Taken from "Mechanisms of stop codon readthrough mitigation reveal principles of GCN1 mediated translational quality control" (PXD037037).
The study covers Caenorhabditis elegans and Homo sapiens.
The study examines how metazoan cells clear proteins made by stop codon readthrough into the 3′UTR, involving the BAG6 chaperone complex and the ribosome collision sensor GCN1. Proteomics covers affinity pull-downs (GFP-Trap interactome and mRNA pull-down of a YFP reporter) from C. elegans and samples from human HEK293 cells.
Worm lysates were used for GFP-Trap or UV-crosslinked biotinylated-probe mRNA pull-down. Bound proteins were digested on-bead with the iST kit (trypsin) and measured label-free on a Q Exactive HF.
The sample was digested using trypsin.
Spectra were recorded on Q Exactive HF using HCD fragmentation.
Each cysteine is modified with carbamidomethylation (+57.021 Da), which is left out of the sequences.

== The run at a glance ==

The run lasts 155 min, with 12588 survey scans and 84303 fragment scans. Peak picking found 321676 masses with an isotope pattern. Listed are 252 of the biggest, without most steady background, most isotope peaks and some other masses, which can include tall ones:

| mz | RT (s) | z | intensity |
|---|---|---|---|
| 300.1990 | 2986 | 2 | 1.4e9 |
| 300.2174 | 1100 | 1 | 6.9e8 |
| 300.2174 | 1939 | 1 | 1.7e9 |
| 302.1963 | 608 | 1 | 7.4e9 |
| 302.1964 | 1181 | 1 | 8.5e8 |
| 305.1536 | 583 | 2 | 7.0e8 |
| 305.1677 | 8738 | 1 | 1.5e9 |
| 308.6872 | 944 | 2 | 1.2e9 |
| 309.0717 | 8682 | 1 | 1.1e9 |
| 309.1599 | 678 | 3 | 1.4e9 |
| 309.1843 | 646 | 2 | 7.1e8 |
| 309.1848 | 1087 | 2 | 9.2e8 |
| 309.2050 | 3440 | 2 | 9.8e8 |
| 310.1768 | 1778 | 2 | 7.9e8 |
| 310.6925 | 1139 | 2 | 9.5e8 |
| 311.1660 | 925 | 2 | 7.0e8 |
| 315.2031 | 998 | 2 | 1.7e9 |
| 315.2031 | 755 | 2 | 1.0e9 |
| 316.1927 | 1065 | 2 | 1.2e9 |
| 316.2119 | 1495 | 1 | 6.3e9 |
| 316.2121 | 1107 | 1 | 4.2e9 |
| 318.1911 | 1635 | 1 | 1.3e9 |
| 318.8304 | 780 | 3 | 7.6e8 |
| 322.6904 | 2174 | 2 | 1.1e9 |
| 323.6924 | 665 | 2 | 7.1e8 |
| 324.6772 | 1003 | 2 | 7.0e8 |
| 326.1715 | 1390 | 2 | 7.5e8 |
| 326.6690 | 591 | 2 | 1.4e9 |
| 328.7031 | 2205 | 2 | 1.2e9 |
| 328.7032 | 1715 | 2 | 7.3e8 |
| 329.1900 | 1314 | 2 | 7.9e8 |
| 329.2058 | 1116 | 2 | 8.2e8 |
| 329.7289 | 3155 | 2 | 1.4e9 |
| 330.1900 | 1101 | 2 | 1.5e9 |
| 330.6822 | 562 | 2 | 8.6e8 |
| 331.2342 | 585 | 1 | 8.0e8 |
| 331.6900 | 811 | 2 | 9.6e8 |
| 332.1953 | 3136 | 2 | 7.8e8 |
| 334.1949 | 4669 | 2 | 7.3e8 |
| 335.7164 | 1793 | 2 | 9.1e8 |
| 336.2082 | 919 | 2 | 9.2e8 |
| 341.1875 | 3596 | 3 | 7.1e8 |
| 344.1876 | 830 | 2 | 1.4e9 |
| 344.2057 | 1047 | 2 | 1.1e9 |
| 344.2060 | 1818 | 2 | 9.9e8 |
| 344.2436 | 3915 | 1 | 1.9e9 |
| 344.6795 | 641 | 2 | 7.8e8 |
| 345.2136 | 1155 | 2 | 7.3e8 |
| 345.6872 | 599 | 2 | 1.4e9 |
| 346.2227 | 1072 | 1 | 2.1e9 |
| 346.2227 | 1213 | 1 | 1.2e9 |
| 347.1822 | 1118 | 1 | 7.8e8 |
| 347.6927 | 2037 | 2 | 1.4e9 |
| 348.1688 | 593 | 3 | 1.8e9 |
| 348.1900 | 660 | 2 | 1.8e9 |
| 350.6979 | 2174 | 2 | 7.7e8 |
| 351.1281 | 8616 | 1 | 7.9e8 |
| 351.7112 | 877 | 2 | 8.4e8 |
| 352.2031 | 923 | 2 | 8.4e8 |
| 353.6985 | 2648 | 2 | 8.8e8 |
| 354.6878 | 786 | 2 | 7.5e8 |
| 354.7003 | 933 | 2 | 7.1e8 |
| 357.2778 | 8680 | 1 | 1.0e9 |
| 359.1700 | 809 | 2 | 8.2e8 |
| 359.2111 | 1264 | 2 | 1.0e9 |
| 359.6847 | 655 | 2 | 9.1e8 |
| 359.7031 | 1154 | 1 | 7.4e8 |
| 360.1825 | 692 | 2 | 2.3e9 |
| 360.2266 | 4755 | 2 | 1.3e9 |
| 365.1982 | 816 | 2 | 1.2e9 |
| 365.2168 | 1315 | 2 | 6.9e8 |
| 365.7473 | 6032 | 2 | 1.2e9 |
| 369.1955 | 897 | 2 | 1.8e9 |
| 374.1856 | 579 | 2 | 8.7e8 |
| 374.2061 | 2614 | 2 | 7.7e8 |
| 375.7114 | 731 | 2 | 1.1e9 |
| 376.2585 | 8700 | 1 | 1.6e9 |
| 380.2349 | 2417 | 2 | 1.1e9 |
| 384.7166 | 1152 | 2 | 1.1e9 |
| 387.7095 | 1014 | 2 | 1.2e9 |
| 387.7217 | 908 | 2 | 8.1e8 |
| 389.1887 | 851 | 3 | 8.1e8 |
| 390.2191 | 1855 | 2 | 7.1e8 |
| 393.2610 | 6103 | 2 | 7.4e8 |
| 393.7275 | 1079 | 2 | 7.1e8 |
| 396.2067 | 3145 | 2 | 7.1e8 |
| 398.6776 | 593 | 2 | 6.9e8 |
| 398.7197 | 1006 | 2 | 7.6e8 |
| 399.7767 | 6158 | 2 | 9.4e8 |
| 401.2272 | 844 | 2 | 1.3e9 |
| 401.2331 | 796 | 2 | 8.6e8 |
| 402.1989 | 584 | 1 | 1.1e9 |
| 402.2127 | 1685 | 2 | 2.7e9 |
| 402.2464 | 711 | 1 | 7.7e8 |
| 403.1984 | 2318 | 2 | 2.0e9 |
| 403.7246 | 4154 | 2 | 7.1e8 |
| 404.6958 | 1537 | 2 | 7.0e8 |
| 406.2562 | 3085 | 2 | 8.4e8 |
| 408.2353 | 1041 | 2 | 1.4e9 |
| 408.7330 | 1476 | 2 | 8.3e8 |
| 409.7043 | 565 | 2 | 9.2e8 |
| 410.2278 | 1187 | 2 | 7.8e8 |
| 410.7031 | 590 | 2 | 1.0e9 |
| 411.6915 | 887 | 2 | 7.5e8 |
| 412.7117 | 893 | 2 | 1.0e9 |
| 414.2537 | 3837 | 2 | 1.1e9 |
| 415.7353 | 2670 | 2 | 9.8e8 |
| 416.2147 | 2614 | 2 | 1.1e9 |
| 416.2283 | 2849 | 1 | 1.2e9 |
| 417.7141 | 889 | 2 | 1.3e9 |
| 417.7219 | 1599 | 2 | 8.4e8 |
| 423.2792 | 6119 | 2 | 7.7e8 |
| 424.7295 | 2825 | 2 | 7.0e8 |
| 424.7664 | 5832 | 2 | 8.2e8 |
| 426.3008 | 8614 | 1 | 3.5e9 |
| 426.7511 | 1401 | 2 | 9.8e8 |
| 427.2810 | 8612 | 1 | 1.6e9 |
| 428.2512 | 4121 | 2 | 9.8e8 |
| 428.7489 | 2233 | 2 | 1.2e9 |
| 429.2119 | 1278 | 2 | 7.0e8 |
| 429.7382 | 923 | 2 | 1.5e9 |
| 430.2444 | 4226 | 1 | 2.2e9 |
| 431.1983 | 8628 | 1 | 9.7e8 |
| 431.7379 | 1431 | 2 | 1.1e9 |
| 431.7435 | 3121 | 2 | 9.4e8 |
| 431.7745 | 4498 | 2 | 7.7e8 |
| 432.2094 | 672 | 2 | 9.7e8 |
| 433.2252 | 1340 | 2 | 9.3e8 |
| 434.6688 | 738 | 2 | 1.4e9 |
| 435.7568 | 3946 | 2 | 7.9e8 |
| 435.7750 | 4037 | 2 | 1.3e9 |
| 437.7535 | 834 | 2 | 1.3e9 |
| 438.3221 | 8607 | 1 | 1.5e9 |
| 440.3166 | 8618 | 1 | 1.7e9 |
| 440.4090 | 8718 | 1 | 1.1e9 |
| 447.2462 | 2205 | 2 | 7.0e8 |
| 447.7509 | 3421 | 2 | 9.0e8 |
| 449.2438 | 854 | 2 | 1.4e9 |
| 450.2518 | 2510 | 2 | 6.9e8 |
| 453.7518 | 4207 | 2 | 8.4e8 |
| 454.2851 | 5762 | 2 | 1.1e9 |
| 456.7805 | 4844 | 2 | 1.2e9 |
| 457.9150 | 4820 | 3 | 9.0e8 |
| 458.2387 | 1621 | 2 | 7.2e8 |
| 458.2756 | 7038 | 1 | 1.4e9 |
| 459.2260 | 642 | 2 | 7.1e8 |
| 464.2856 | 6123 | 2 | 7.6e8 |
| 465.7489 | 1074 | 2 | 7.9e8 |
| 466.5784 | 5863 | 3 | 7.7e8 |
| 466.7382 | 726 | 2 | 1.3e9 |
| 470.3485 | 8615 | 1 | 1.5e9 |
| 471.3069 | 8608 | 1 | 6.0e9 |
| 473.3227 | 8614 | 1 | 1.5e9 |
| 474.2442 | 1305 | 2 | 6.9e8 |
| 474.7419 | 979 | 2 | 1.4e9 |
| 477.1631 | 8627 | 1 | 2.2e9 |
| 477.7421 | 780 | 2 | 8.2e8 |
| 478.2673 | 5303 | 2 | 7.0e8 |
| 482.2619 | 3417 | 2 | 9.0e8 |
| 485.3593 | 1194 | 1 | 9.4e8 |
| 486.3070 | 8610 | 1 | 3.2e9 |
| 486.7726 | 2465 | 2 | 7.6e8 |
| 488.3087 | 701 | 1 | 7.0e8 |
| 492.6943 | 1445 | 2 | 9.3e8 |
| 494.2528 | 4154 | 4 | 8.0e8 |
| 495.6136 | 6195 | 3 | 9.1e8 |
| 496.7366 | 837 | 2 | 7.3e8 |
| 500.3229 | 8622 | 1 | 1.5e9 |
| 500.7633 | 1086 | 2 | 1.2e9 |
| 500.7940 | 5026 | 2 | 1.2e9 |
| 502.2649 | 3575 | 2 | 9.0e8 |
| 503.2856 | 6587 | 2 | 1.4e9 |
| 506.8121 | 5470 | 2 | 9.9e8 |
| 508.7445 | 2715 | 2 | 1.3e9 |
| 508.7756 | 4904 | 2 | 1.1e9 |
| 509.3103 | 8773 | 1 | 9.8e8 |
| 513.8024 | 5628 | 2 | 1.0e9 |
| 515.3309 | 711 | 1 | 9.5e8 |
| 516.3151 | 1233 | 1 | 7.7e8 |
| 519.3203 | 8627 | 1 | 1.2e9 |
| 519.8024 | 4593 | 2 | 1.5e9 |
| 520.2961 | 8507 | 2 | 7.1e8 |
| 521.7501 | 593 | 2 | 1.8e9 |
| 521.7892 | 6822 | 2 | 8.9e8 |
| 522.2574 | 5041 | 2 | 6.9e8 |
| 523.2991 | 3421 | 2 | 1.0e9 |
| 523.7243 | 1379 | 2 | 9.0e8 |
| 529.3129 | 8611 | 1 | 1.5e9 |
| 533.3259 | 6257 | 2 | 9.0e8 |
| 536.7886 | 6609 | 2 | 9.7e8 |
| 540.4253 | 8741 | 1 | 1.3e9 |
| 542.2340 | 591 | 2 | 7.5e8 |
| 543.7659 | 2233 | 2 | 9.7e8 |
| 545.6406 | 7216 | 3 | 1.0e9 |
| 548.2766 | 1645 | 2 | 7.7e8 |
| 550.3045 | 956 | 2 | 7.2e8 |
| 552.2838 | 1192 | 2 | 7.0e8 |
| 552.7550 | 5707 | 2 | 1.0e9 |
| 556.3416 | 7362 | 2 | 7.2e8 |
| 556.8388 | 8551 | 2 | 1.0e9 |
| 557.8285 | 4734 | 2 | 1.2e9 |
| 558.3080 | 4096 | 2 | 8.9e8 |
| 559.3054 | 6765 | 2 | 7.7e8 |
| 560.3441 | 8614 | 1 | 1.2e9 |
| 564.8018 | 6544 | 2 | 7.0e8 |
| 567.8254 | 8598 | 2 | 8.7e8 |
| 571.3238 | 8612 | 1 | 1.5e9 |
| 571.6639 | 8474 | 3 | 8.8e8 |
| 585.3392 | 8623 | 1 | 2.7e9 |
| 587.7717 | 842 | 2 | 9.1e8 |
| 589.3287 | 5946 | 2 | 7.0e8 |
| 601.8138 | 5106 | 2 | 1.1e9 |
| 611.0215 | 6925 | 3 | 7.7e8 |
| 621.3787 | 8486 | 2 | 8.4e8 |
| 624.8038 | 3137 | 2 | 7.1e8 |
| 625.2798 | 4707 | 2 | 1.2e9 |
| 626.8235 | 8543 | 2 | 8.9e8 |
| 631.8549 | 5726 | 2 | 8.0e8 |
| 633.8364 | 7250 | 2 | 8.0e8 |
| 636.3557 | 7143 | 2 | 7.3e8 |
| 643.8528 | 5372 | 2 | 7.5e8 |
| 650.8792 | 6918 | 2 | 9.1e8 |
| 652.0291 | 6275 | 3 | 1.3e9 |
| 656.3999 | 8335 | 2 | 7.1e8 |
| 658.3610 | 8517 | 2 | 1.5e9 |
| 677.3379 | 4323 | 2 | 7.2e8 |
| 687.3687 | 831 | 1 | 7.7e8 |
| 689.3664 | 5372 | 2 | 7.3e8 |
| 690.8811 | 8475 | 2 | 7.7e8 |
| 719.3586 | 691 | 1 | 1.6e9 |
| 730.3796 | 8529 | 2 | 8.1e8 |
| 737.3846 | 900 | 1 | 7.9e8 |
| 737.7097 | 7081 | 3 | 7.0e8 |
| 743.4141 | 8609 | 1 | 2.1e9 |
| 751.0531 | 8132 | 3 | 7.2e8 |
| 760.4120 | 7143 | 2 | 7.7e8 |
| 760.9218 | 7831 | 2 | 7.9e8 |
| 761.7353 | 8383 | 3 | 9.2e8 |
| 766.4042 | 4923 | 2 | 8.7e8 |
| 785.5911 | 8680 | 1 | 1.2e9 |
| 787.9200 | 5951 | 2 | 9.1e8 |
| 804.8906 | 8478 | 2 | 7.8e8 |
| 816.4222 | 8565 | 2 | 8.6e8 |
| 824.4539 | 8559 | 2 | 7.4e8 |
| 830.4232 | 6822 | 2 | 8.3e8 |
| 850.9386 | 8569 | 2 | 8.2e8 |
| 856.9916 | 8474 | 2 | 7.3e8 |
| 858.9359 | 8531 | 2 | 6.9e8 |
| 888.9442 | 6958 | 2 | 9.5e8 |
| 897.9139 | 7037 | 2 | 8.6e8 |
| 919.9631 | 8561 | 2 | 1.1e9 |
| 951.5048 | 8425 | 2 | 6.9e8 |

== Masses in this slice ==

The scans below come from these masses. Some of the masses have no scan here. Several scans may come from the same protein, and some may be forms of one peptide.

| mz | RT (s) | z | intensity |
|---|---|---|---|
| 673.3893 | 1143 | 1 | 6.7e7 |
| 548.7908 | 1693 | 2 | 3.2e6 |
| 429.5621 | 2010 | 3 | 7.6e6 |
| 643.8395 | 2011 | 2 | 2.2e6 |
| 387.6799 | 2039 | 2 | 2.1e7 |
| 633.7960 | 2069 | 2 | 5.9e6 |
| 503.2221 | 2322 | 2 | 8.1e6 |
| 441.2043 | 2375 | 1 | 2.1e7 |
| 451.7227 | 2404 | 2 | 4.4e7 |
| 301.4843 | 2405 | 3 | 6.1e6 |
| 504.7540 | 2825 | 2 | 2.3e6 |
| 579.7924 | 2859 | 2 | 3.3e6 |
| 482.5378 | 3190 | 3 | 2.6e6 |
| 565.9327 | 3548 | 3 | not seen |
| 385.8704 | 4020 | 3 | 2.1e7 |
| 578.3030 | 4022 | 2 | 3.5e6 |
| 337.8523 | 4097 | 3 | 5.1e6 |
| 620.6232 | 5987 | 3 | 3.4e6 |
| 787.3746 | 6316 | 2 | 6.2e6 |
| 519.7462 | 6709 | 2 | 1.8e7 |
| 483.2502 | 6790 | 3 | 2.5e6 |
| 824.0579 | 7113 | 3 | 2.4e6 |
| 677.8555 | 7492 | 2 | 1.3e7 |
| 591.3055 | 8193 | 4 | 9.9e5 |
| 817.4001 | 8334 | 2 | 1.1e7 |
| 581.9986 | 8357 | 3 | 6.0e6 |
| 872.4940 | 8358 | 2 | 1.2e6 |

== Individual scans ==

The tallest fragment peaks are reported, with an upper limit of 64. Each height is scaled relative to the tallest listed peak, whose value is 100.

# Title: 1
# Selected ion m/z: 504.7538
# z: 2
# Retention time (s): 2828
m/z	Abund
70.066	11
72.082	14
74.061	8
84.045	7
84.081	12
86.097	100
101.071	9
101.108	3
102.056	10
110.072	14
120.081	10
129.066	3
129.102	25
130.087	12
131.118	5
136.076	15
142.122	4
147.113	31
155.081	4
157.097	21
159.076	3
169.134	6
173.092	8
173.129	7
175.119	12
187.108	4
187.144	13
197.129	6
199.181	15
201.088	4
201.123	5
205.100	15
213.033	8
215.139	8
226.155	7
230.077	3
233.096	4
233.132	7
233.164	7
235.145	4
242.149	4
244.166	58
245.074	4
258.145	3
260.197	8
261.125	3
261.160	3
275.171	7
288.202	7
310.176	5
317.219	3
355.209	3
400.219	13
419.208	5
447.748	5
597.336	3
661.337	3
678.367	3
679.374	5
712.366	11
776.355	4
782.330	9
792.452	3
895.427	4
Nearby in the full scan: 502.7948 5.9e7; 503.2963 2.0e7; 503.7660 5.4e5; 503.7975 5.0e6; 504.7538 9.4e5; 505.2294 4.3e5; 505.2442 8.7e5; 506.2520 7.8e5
Best match: LLDNYDGAK - 80%; another sequence or form - 20%
Peak assignments: 147.113 -> y1; 275.171 -> y3; 782.330 -> y7; 895.427 -> y8; 129.102 -> y1-H2O; 130.087 -> y1-NH3; 201.123 -> y2-NH3; 258.145 -> y3-NH3; 199.181 -> a2; 84.081 -> Imm-K-NH3; 86.097 -> Imm-L/I; 101.108 -> Imm-K; 136.076 -> Imm-Y

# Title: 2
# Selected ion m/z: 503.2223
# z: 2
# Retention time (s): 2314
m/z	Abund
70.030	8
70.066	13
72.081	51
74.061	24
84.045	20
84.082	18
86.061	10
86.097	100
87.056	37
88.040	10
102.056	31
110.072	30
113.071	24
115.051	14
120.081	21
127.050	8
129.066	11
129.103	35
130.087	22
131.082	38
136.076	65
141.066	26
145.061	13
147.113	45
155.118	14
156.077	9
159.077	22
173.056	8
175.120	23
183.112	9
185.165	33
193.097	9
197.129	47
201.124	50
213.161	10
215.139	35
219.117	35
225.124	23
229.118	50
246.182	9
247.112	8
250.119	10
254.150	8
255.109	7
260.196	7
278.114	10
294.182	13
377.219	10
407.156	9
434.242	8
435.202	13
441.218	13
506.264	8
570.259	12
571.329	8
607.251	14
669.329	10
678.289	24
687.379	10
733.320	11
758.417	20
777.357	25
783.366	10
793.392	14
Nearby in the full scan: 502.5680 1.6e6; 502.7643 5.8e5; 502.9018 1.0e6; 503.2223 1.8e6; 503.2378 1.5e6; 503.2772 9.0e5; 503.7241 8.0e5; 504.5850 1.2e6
Best match: GTNYEM(+15.99)FK - 99%
Peak assignments: 147.113 -> y1; 294.182 -> y2; 441.218 -> y3; 570.259 -> y4; 733.320 -> y5; 159.077 -> b2; 129.103 -> y1-H2O; 130.087 -> y1-NH3; 377.219 -> y3-CH4SO; 506.264 -> y4-CH4SO; 669.329 -> y5-CH4SO; 783.366 -> y6-CH4SO; 141.066 -> b2-H2O; 255.109 -> b3-H2O; 131.082 -> a2; 407.156 -> internal NYE; 74.061 -> Imm-T; 84.045 -> Imm-E-H2O; 84.082 -> Imm-K-NH3; 87.056 -> Imm-N; 102.056 -> Imm-E; 120.081 -> Imm-F; 136.076 -> Imm-Y

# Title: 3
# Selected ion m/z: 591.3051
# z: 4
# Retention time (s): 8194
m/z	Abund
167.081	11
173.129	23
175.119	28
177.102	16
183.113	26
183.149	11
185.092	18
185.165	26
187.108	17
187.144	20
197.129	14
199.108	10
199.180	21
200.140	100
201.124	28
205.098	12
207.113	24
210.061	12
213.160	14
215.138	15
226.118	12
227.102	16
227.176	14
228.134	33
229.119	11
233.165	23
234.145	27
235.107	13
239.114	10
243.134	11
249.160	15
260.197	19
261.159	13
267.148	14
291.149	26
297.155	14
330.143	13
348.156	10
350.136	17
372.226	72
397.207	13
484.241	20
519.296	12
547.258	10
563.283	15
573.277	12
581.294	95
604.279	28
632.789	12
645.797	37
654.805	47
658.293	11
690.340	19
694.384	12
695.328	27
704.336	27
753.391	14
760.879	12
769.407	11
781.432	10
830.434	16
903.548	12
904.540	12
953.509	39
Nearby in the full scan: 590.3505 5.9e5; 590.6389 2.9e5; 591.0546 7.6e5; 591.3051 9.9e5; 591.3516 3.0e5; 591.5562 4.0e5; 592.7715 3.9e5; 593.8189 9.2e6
Best match: YADLLHNAGHDTVLFIPSYSK as its M+1 isotope - 99%
Peak assignments: 234.145 -> y2; 397.207 -> y3; 199.108 -> y3 2+; 484.241 -> y4; 581.294 -> y5; 291.149 -> y5 2+; 694.384 -> y6; 235.107 -> b2; 350.136 -> b3; 604.279 -> b11 2+; 654.805 -> b12 2+; 704.336 -> b13 2+; 760.879 -> b14 2+; 563.283 -> y5-H2O; 645.797 -> b12-H2O 2+; 695.328 -> b13-H2O 2+; 207.113 -> a2; 330.143 -> internal PSY-H2O; 348.156 -> internal PSY

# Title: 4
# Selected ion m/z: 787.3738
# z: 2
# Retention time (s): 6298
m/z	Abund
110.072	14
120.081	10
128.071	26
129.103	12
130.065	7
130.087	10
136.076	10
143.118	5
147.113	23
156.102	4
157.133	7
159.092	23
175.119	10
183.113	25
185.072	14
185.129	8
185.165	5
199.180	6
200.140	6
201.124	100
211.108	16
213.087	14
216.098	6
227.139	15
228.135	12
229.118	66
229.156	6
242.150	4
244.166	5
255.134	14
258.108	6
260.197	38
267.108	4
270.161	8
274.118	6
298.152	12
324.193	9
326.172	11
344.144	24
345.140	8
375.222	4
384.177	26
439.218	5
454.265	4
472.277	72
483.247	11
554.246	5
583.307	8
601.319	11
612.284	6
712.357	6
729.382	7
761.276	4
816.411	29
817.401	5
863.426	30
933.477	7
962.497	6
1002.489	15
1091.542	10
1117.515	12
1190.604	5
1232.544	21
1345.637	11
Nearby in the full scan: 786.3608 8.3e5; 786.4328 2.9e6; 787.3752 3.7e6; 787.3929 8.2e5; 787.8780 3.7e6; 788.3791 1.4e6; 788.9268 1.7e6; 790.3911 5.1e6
Best match: EVLDDWSQEPDIK - 99%
Peak assignments: 147.113 -> y1; 260.197 -> y2; 375.222 -> y3; 472.277 -> y4; 601.319 -> y5; 729.382 -> y6; 816.411 -> y7; 1002.489 -> y8; 1117.515 -> y9; 1232.544 -> y10; 1345.637 -> y11; 229.118 -> b2; 129.103 -> y1-H2O; 130.087 -> y1-NH3; 454.265 -> y4-H2O; 583.307 -> y5-H2O; 712.357 -> y6-NH3; 211.108 -> b2-H2O; 324.193 -> b3-H2O; 439.218 -> b4-H2O; 554.246 -> b5-H2O; 201.124 -> a2; 213.087 -> internal PD; 216.098 -> internal SQ; 258.108 -> internal QE; 274.118 -> internal WS; 326.172 -> internal PDI; 344.144 -> internal LDD; 345.140 -> internal SQE; 159.092 -> Imm-W

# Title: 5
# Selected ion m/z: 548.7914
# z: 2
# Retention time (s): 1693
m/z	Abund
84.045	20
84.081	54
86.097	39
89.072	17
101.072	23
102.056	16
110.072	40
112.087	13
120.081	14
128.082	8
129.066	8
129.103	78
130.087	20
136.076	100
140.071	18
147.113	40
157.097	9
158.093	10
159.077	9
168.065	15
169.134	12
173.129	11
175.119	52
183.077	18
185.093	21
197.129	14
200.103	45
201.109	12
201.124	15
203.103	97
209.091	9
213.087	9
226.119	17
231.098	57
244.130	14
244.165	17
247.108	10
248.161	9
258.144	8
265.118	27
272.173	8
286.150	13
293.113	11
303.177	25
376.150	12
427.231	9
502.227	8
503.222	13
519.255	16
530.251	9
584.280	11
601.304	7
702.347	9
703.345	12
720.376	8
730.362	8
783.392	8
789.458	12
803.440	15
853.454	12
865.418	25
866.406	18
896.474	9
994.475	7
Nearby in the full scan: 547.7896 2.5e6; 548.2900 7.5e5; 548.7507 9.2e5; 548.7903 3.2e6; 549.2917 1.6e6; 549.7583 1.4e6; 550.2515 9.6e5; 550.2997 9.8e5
Best match: KDPVVM(+15.99)YTK - 90%
Peak assignments: 147.113 -> y1; 248.161 -> y2; 853.454 -> y7; 427.231 -> y7 2+; 244.130 -> b2; 129.103 -> y1-H2O; 130.087 -> y1-NH3; 789.458 -> y7-CH4SO; 226.119 -> b2-H2O; 84.081 -> Imm-K-NH3; 136.076 -> Imm-Y

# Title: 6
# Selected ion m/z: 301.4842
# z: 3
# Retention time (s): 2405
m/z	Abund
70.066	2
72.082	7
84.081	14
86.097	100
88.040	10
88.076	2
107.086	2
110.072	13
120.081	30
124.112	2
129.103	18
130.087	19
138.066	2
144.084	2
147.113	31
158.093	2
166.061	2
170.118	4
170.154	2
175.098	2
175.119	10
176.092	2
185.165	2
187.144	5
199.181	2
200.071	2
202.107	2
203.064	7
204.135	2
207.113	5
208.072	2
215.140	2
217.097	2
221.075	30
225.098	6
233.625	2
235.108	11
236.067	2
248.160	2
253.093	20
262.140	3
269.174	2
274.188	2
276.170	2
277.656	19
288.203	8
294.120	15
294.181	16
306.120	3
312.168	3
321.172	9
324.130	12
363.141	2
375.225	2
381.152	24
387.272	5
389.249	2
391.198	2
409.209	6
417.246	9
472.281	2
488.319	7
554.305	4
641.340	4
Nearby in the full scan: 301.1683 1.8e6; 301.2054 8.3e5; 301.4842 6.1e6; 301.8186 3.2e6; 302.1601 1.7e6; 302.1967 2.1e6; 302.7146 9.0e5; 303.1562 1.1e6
Best match: DHAGLDFK - 99%
Peak assignments: 147.113 -> y1; 294.181 -> y2; 409.209 -> y3; 253.093 -> b2; 324.130 -> b3; 381.152 -> b4; 129.103 -> y1-H2O; 130.087 -> y1-NH3; 276.170 -> y2-H2O; 391.198 -> y3-H2O; 306.120 -> b3-H2O; 363.141 -> b4-H2O; 88.040 -> a1; 225.098 -> a2; 84.081 -> Imm-K-NH3; 86.097 -> Imm-L/I; 110.072 -> Imm-H; 120.081 -> Imm-F

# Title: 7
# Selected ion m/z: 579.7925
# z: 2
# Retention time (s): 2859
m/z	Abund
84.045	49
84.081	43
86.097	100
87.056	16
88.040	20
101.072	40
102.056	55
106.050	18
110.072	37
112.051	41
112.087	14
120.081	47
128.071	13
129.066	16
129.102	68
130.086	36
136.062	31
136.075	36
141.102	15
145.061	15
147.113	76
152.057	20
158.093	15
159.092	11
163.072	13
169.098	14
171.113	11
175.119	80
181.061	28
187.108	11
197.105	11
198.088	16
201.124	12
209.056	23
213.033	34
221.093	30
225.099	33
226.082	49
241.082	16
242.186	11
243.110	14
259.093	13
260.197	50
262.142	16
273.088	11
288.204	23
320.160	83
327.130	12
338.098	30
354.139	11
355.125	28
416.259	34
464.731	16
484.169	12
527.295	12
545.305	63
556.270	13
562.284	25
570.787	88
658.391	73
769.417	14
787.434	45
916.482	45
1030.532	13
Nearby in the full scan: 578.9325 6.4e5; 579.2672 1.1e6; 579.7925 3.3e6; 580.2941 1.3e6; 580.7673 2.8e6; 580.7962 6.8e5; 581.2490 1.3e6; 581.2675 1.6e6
Best match: QNEELEQIR - 99%
Peak assignments: 175.119 -> y1; 288.204 -> y2; 416.259 -> y3; 545.305 -> y4; 658.391 -> y5; 787.434 -> y6; 916.482 -> y7; 243.110 -> b2; 158.093 -> y1-NH3; 527.295 -> y4-H2O; 769.417 -> y6-H2O; 225.099 -> b2-H2O; 226.082 -> b2-NH3; 354.139 -> b3-H2O; 355.125 -> b3-NH3; 484.169 -> b4-NH3; 101.072 -> a1; 570.787 -> precursor-H2O 2+; 241.082 -> internal EE-H2O; 259.093 -> internal EE; 84.045 -> Imm-E-H2O; 86.097 -> Imm-L/I; 87.056 -> Imm-N; 102.056 -> Imm-E; 112.087 -> Imm-R-NH3

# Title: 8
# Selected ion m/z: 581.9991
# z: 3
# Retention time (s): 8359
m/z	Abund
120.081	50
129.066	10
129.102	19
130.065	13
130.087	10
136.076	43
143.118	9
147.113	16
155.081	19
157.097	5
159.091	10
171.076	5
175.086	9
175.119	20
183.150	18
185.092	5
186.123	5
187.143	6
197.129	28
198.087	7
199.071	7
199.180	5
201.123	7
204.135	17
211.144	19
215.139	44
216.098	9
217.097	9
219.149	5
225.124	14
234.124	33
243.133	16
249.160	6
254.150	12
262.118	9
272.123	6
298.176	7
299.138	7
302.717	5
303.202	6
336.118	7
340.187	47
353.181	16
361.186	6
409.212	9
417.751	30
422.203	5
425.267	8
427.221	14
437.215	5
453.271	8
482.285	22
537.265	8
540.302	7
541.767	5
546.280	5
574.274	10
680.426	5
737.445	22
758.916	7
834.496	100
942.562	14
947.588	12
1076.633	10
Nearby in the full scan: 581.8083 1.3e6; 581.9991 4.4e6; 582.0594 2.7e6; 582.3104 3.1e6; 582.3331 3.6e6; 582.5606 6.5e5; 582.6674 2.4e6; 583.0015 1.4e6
Best match: EIQSPLEIPGVVGLHR - 99%
Peak assignments: 175.119 -> y1; 425.267 -> y3; 482.285 -> y4; 680.426 -> y6; 737.445 -> y7; 834.496 -> y8; 417.751 -> y8 2+; 947.588 -> y9; 1076.633 -> y10; 243.133 -> b2; 225.124 -> b2-H2O; 353.181 -> b3-H2O; 537.265 -> b5-H2O; 215.139 -> a2; 254.150 -> internal PGV; 298.176 -> internal SPL; 340.187 -> internal PLE; 427.221 -> internal SPLE; 453.271 -> internal PLEI

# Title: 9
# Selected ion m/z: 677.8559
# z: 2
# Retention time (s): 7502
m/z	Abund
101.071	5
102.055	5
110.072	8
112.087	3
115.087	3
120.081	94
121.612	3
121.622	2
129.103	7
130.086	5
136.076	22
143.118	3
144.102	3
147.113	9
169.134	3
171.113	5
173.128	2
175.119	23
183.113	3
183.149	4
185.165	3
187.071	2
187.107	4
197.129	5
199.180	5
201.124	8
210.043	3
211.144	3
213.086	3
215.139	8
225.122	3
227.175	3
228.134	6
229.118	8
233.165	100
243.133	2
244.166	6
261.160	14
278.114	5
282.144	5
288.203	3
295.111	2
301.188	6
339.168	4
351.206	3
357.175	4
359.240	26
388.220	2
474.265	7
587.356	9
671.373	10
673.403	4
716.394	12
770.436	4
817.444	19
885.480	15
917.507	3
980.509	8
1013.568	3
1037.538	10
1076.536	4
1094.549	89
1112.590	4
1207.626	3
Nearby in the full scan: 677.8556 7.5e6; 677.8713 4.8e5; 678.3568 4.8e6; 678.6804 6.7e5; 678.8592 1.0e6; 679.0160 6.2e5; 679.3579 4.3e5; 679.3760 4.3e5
Best match: FIGGYTELDALR - 99%
Peak assignments: 175.119 -> y1; 288.203 -> y2; 359.240 -> y3; 474.265 -> y4; 587.356 -> y5; 716.394 -> y6; 817.444 -> y7; 980.509 -> y8; 1037.538 -> y9; 1094.549 -> y10; 1207.626 -> y11; 261.160 -> b2; 1076.536 -> y10-H2O; 233.165 -> a2; 143.118 -> internal IG-CO; 171.113 -> internal IG; 187.071 -> internal DA; 215.139 -> internal EL-CO; 225.122 -> internal EL-H2O; 228.134 -> internal IGG; 243.133 -> internal EL; 278.114 -> internal GGY; 102.055 -> Imm-E; 112.087 -> Imm-R-NH3; 120.081 -> Imm-F; 136.076 -> Imm-Y
Likely interfering peptide: LDLGSVVPSVSGPK/2 at m/z 677.88, with 147.113 -> y1; 229.118 -> b2; 244.166 -> y2; 301.188 -> y3; 388.220 -> y4; 671.373 -> y7; 770.436 -> y8; 1013.568 -> y11

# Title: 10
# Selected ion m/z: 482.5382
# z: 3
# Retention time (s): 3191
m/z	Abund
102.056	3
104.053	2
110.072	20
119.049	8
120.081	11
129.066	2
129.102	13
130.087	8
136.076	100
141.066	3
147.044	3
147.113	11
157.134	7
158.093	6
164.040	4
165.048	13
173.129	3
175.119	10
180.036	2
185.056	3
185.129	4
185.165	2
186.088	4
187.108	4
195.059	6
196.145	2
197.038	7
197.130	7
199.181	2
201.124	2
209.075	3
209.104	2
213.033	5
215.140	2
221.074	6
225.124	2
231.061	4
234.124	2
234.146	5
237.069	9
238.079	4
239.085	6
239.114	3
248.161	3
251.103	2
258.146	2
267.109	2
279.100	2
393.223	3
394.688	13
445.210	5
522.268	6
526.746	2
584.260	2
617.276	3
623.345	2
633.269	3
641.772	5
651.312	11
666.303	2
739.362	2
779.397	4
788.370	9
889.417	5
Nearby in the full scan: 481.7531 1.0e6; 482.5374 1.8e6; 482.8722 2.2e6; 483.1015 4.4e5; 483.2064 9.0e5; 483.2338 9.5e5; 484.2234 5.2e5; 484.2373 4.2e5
Best match: YN(+0.98)DYTHEEFAR - 99%
Peak assignments: 175.119 -> y1; 393.223 -> y3; 522.268 -> y4; 651.312 -> y5; 788.370 -> y6; 394.688 -> y6 2+; 889.417 -> y7; 445.210 -> y7 2+; 526.746 -> y8 2+; 584.260 -> y9 2+; 641.772 -> y10 2+; 279.100 -> b2; 158.093 -> y1-NH3; 251.103 -> a2; 231.061 -> internal N(+0.98)D; 239.114 -> internal TH; 267.109 -> internal HE; 102.056 -> Imm-E; 110.072 -> Imm-H; 120.081 -> Imm-F; 136.076 -> Imm-Y

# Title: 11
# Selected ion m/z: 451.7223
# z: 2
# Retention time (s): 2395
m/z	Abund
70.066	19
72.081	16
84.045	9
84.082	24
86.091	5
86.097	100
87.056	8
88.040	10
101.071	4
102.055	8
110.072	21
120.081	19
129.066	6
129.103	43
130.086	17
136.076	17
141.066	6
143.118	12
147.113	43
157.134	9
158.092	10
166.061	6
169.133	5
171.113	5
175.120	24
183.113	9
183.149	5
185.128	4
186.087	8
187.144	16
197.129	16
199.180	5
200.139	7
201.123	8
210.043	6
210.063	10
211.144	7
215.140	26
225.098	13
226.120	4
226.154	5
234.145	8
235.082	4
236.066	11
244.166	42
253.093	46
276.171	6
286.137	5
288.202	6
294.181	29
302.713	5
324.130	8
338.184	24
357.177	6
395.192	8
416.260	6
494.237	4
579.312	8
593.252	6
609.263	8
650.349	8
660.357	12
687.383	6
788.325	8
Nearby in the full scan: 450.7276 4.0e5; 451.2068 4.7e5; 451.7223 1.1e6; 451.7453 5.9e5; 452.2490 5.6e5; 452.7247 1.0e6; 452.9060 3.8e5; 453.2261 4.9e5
The same neutral mass as scan 6, in a different charge state and at about the same time. The peaks in common include that scan's b2, b3, y1 and y2.
Best match: DHAGLDFK - 98%
Peak assignments: 147.113 -> y1; 294.181 -> y2; 579.312 -> y5; 650.349 -> y6; 253.093 -> b2; 324.130 -> b3; 494.237 -> b5; 609.263 -> b6; 129.103 -> y1-H2O; 130.086 -> y1-NH3; 276.171 -> y2-H2O; 235.082 -> b2-H2O; 88.040 -> a1; 225.098 -> a2; 357.177 -> internal AGLD; 84.082 -> Imm-K-NH3; 86.097 -> Imm-L/I; 110.072 -> Imm-H; 120.081 -> Imm-F

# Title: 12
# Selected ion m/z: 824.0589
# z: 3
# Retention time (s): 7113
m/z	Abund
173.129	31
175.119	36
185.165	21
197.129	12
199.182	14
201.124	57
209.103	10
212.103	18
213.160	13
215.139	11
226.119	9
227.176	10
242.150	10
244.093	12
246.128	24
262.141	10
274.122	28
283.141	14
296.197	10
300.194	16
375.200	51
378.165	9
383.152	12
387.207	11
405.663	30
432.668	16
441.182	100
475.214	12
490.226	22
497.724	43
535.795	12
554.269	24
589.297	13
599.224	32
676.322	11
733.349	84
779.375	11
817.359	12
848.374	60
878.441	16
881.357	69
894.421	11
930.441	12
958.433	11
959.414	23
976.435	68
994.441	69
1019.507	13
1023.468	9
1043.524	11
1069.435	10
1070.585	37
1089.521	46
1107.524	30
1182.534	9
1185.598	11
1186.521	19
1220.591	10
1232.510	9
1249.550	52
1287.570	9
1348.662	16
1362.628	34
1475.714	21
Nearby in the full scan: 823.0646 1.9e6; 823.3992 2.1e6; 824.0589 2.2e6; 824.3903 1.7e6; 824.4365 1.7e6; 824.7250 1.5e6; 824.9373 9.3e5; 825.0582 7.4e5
Best match: AHM(+15.99)ENPNAIILCIQDGSVDAER as its M+1 isotope - 98%
Peak assignments: 175.119 -> y1; 375.200 -> y3; 490.226 -> y4; 589.297 -> y5; 676.322 -> y6; 733.349 -> y7; 848.374 -> y8; 976.435 -> y9; 1089.521 -> y10; 1249.550 -> y11; 1362.628 -> y12; 1475.714 -> y13; 209.103 -> b2; 599.224 -> b5; 405.663 -> b7 2+; 881.357 -> b8; 441.182 -> b8 2+; 994.441 -> b9; 497.724 -> b9 2+; 1107.524 -> b10; 554.269 -> b10 2+; 959.414 -> y9-NH3; 1232.510 -> y11-NH3; 878.441 -> y16-H2O 2+; 817.359 -> b8-CH4SO; 432.668 -> b8-NH3 2+; 930.441 -> b9-CH4SO; 1043.524 -> b10-CH4SO; 199.182 -> internal II-CO; 212.103 -> internal NP; 227.176 -> internal II; 242.150 -> internal IQ; 244.093 -> internal EN; 246.128 -> internal LC-CO; 274.122 -> internal LC; 283.141 -> internal PNA; 387.207 -> internal ILC

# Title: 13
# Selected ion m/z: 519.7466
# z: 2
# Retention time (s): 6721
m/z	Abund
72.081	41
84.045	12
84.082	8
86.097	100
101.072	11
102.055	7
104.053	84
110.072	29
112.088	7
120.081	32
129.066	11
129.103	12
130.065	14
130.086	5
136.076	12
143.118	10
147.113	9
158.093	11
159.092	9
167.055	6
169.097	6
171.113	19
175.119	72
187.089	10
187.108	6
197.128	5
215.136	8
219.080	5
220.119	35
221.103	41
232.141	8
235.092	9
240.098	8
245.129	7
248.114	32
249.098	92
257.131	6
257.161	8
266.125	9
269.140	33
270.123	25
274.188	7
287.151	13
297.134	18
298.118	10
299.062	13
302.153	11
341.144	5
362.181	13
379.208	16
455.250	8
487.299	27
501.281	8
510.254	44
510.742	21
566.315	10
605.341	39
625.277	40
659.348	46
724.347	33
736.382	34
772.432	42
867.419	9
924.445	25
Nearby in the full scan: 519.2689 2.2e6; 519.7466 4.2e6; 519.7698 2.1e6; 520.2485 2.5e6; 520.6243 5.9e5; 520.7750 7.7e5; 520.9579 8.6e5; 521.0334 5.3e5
Best match: QWVDMFGR - 99%
Peak assignments: 175.119 -> y1; 232.141 -> y2; 379.208 -> y3; 510.254 -> y4; 625.277 -> y5; 724.347 -> y6; 158.093 -> y1-NH3; 362.181 -> y3-NH3; 297.134 -> b2-H2O; 298.118 -> b2-NH3; 101.072 -> a1; 287.151 -> a2; 510.742 -> precursor-H2O 2+; 72.081 -> Imm-V; 84.045 -> Imm-Q-NH3; 104.053 -> Imm-M; 112.088 -> Imm-R-NH3; 120.081 -> Imm-F; 159.092 -> Imm-W
Likely interfering peptide: LGMMSPFVR/2 at m/z 519.27, with 171.113 -> b2; 274.188 -> y2; 302.153 -> b3; 605.341 -> y5; 736.382 -> y6; 867.419 -> y7; 924.445 -> y8

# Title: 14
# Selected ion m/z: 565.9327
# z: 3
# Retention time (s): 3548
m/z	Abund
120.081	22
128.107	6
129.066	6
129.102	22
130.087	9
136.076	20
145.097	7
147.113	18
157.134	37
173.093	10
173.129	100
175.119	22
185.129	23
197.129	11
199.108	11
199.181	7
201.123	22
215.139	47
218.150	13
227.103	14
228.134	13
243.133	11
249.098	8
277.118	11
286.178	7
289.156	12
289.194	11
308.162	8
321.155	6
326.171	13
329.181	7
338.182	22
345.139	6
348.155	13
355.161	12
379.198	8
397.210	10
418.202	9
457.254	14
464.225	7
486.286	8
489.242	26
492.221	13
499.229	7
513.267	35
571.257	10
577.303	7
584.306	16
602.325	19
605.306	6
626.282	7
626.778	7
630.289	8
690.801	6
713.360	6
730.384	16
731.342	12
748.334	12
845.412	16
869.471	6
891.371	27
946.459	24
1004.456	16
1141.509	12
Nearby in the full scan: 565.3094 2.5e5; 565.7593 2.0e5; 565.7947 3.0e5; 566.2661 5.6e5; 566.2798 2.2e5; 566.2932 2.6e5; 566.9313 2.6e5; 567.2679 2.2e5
Best match: TVPEQHICTYEYR - 99%
Peak assignments: 175.119 -> y1; 338.182 -> y2; 630.289 -> y4; 731.342 -> y5; 891.371 -> y6; 1004.456 -> y7; 1141.509 -> y8; 571.257 -> y8 2+; 748.334 -> y11 2+; 499.229 -> y11 3+; 201.123 -> b2; 321.155 -> y2-NH3; 626.282 -> y9-H2O 2+; 626.778 -> y9-NH3 2+; 690.801 -> y10-H2O 2+; 173.129 -> a2; 308.162 -> internal VPE-H2O; 326.171 -> internal VPE; 355.161 -> internal PEQ; 492.221 -> internal PEQH; 605.306 -> internal PEQHI; 136.076 -> Imm-Y

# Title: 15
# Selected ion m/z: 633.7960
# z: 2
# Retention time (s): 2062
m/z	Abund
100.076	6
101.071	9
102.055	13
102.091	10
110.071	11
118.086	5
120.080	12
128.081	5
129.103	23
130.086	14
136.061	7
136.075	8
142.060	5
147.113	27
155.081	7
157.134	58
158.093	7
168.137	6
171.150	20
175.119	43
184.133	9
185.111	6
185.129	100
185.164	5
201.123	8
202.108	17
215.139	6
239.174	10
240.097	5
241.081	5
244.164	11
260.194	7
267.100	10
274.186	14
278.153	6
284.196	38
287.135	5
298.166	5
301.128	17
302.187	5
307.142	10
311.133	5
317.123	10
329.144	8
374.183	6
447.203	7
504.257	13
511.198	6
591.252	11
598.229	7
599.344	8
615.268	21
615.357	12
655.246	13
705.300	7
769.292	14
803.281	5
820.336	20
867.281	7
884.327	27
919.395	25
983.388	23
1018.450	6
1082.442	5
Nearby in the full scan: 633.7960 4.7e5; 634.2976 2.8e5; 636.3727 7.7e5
Best match: no confident match

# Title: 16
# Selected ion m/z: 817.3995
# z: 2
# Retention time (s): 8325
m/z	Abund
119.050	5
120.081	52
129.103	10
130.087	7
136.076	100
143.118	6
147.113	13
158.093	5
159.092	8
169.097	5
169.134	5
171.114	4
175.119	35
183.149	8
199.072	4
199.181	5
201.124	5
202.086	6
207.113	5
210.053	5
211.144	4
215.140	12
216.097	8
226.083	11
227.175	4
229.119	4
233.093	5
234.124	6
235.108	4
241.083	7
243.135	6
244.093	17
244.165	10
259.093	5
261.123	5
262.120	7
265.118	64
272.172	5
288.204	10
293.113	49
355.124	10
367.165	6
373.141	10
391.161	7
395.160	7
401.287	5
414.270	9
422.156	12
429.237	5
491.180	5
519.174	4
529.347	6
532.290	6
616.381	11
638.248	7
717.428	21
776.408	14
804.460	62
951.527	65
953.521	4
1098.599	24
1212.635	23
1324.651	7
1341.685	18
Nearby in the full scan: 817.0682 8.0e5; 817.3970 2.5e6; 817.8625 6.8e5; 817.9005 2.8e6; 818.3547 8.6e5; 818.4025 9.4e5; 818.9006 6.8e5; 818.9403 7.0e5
Best match: YEENFFSTSQLLR - 99%
Peak assignments: 175.119 -> y1; 288.204 -> y2; 401.287 -> y3; 529.347 -> y4; 616.381 -> y5; 717.428 -> y6; 804.460 -> y7; 951.527 -> y8; 1098.599 -> y9; 1212.635 -> y10; 1341.685 -> y11; 293.113 -> b2; 422.156 -> b3; 158.093 -> y1-NH3; 1324.651 -> y11-NH3; 519.174 -> b4-NH3; 265.118 -> a2; 199.181 -> internal LL-CO; 207.113 -> internal FS-CO; 216.097 -> internal SQ; 226.083 -> internal EN-H2O; 227.175 -> internal LL; 234.124 -> internal NF-CO; 235.108 -> internal FS; 241.083 -> internal EE-H2O; 244.093 -> internal EN; 259.093 -> internal EE; 262.120 -> internal NF; 391.161 -> internal ENF; 120.081 -> Imm-F; 136.076 -> Imm-Y

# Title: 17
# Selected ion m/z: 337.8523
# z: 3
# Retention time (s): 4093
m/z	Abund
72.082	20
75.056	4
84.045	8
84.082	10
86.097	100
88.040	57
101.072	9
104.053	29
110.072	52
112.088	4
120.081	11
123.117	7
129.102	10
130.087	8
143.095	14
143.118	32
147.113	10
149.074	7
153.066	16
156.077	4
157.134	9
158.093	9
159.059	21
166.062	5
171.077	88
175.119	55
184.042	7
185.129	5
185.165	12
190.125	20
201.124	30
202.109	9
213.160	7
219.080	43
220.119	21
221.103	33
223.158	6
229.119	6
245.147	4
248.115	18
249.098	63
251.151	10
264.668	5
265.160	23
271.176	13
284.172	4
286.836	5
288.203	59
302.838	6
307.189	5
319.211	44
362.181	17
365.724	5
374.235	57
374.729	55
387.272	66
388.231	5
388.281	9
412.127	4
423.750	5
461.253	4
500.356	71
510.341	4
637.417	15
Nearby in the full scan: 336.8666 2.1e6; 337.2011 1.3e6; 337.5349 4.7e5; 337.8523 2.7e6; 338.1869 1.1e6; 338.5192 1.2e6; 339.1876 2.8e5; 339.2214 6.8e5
Best match: DMQHLVLR - 99%
Peak assignments: 175.119 -> y1; 288.203 -> y2; 387.272 -> y3; 500.356 -> y4; 637.417 -> y5; 319.211 -> y5 2+; 158.093 -> y1-NH3; 271.176 -> y2-NH3; 374.729 -> y6-NH3 2+; 88.040 -> a1; 219.080 -> a2; 185.165 -> internal LV-CO; 213.160 -> internal LV; 251.151 -> internal HL; 72.082 -> Imm-V; 84.045 -> Imm-Q-NH3; 86.097 -> Imm-L/I; 101.072 -> Imm-Q; 104.053 -> Imm-M; 110.072 -> Imm-H; 112.088 -> Imm-R-NH3

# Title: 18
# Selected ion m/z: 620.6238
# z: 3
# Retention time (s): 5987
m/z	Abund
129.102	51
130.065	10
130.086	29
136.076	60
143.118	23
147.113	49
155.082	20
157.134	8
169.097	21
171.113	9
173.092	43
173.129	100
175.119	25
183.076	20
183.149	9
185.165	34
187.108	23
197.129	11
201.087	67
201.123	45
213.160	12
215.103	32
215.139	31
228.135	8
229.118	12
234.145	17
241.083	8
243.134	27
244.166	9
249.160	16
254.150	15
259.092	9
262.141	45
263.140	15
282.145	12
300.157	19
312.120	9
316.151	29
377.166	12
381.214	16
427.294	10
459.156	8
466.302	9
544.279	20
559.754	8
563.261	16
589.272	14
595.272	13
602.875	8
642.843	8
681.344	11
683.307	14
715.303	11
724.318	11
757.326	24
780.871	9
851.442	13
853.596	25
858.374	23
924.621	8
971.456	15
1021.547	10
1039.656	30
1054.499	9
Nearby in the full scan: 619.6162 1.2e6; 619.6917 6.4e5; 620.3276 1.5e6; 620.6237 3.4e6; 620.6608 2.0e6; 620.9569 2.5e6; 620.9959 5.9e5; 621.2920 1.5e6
Best match: EAVIEEAM(+15.99)LTHGWDDK - 99%
Peak assignments: 147.113 -> y1; 262.141 -> y2; 377.166 -> y3; 757.326 -> y6; 858.374 -> y7; 971.456 -> y8; 559.754 -> y9 2+; 595.272 -> y10 2+; 724.318 -> y12 2+; 201.087 -> b2; 300.157 -> b3; 129.102 -> y1-H2O; 130.086 -> y1-NH3; 1054.499 -> y9-CH4SO; 715.303 -> y12-H2O 2+; 183.076 -> b2-H2O; 282.145 -> b3-H2O; 173.092 -> a2

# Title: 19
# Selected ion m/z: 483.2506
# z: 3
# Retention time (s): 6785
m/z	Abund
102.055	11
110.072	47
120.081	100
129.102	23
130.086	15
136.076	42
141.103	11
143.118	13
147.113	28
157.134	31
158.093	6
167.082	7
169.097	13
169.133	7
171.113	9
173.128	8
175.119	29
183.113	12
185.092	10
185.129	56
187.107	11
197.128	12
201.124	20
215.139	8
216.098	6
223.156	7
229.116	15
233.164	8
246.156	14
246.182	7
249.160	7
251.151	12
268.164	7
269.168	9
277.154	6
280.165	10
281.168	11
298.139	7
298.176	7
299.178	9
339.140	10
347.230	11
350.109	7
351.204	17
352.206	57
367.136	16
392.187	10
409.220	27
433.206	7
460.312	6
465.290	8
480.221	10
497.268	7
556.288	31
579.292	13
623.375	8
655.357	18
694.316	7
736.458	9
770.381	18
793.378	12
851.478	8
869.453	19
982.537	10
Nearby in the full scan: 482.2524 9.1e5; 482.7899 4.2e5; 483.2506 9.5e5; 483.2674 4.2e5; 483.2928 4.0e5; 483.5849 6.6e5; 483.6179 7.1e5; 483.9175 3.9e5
Best match: VN(+0.98)NHLVDVFYAR - 55%; VNN(+0.98)HLVDVFYAR - 45%
Too few site-determining ions to place the modification firmly.
Peak assignments for the first candidate: 175.119 -> y1; 246.156 -> y2; 409.220 -> y3; 556.288 -> y4; 655.357 -> y5; 770.381 -> y6; 869.453 -> y7; 982.537 -> y8; 579.292 -> b5; 793.378 -> b7; 158.093 -> y1-NH3; 187.107 -> a2; 223.156 -> internal HL-CO; 251.151 -> internal HL; 367.136 -> internal N(+0.98)NH; 480.221 -> internal N(+0.98)NHL; 110.072 -> Imm-H; 120.081 -> Imm-F; 136.076 -> Imm-Y

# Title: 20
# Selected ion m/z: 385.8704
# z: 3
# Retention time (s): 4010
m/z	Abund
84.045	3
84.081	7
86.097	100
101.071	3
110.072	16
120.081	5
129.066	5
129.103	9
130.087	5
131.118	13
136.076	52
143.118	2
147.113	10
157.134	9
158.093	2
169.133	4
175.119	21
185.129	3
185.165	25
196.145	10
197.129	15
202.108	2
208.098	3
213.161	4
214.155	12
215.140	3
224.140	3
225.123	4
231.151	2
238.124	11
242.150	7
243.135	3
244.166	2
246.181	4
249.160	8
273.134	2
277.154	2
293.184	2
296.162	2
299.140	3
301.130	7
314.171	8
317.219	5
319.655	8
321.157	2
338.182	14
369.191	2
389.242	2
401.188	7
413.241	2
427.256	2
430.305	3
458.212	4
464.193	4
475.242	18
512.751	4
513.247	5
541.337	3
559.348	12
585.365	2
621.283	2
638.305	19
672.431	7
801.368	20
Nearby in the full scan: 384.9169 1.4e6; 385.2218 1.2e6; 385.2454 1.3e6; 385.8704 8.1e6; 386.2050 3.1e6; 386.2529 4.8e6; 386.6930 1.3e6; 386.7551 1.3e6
Best match: LQIYYHYR - 99%
Peak assignments: 175.119 -> y1; 338.182 -> y2; 475.242 -> y3; 238.124 -> y3 2+; 638.305 -> y4; 319.655 -> y4 2+; 801.368 -> y5; 401.188 -> y5 2+; 242.150 -> b2; 158.093 -> y1-NH3; 321.157 -> y2-NH3; 458.212 -> y3-NH3; 621.283 -> y4-NH3; 513.247 -> y7-NH3 2+; 224.140 -> b2-H2O; 225.123 -> b2-NH3; 214.155 -> a2; 249.160 -> internal IY-CO; 273.134 -> internal YH-CO; 277.154 -> internal IY; 301.130 -> internal YH; 464.193 -> internal YYH; 84.045 -> Imm-Q-NH3; 86.097 -> Imm-L/I; 101.071 -> Imm-Q; 110.072 -> Imm-H; 136.076 -> Imm-Y

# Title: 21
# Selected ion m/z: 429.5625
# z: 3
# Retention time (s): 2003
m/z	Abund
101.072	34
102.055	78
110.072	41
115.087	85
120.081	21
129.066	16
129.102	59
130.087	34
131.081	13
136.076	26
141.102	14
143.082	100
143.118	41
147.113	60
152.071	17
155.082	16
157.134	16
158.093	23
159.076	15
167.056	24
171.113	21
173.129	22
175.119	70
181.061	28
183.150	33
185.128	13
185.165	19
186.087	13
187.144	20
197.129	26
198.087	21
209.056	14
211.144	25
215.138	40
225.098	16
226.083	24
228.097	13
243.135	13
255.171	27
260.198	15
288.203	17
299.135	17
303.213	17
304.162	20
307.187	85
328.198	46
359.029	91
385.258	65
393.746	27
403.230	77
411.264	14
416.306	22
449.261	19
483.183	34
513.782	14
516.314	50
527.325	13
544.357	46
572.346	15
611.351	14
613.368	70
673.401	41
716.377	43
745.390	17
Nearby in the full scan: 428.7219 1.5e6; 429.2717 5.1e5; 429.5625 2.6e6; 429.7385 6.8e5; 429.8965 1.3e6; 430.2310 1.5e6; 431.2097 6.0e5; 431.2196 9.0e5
Relative to scan 7, the neutral mass is about 128.10 Da heavier. Shifted by that mass: scan 7's y1 to 303.213 (y2 here), y3 to 544.357 (y4 here), y4 to 673.401 (y5 here).
Best match: QNEELEQIRK - 99%
Peak assignments: 147.113 -> y1; 303.213 -> y2; 544.357 -> y4; 673.401 -> y5; 393.746 -> y6 2+; 129.102 -> y1-H2O; 130.087 -> y1-NH3; 328.198 -> y5-H2O 2+; 449.261 -> y7-H2O 2+; 513.782 -> y8-H2O 2+; 225.098 -> b2-H2O; 226.083 -> b2-NH3; 483.183 -> b4-H2O; 101.072 -> a1; 102.055 -> Imm-E

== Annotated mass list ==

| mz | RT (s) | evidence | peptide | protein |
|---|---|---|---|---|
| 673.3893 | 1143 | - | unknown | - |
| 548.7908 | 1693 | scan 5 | KDPVVM(+15.99)YTK | glrx-21 |
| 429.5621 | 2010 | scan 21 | QNEELEQIRK | mup-2 |
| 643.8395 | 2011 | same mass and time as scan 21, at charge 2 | QNEELEQIRK | mup-2 |
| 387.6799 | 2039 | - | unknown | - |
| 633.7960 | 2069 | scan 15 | unknown | - |
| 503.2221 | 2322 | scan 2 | GTNYEM(+15.99)FK | Y54F10AM.8 |
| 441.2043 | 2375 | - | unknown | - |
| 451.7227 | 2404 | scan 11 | DHAGLDFK | Y54F10AM.8 |
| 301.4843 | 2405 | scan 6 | DHAGLDFK | Y54F10AM.8 |
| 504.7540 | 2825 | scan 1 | LLDNYDGAK (uncertain) | ugt-50, if the peptide is right |
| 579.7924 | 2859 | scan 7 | QNEELEQIR | mup-2 |
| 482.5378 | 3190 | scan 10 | YN(+0.98)DYTHEEFAR | Y54F10AM.8 |
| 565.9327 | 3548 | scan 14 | TVPEQHICTYEYR | bli-4 |
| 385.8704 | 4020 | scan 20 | LQIYYHYR | Y54F10AM.8 |
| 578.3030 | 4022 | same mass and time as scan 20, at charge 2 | LQIYYHYR | Y54F10AM.8 |
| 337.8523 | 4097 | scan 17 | DMQHLVLR | bli-4 |
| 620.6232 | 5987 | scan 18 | EAVIEEAM(+15.99)LTHGWDDK | eat-3 |
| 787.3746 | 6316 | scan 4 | EVLDDWSQEPDIK | eat-3 |
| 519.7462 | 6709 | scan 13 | QWVDMFGR | Y54F10AM.8 |
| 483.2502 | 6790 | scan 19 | VN(+0.98)NHLVDVFYAR (site uncertain) | nucl-1 |
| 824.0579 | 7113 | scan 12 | AHM(+15.99)ENPNAIILCIQDGSVDAER as its M+1 isotope | eat-3 |
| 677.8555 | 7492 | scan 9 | FIGGYTELDALR | glrx-21 |
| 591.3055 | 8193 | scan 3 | YADLLHNAGHDTVLFIPSYSK as its M+1 isotope | ugt-50 |
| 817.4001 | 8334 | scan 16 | YEENFFSTSQLLR | eat-3 |
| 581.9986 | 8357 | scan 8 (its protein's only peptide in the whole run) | EIQSPLEIPGVVGLHR | apd-3 (rests on one peptide) |
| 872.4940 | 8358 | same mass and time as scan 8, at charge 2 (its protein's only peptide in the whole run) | EIQSPLEIPGVVGLHR | apd-3 (rests on one peptide) |

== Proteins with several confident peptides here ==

- Scans 2, 6, 10, 11, 13 and 20: 5 peptides of Putative phospholipase B-like 3 (Y54F10AM.8, Q9BL07). These scans cover residues 116-123, 342-349, 461-471 and 507-522 of its 581 residues.
- Scans 4, 12, 16 and 18: 4 peptides of Dynamin-like GTPase OPA1, mitochondrial (eat-3, Q18965). These scans cover residues 423-444, 517-529, 703-718 and 915-927 of its 964 residues.
- Scans 5 and 9: 2 peptides of Glutaredoxin domain-containing protein (glrx-21, Q9N4P2). These scans cover residues 19-27 and 88-99 of its 119 residues.
- Scans 7 and 21: 2 peptides of Troponin T (mup-2, Q27371). These scans cover residues 346-355 of its 405 residues.
- Scans 14 and 17: 2 peptides of Endoprotease bli-4 (bli-4, P51559). These scans cover residues 439-446 and 491-503 of its 942 residues.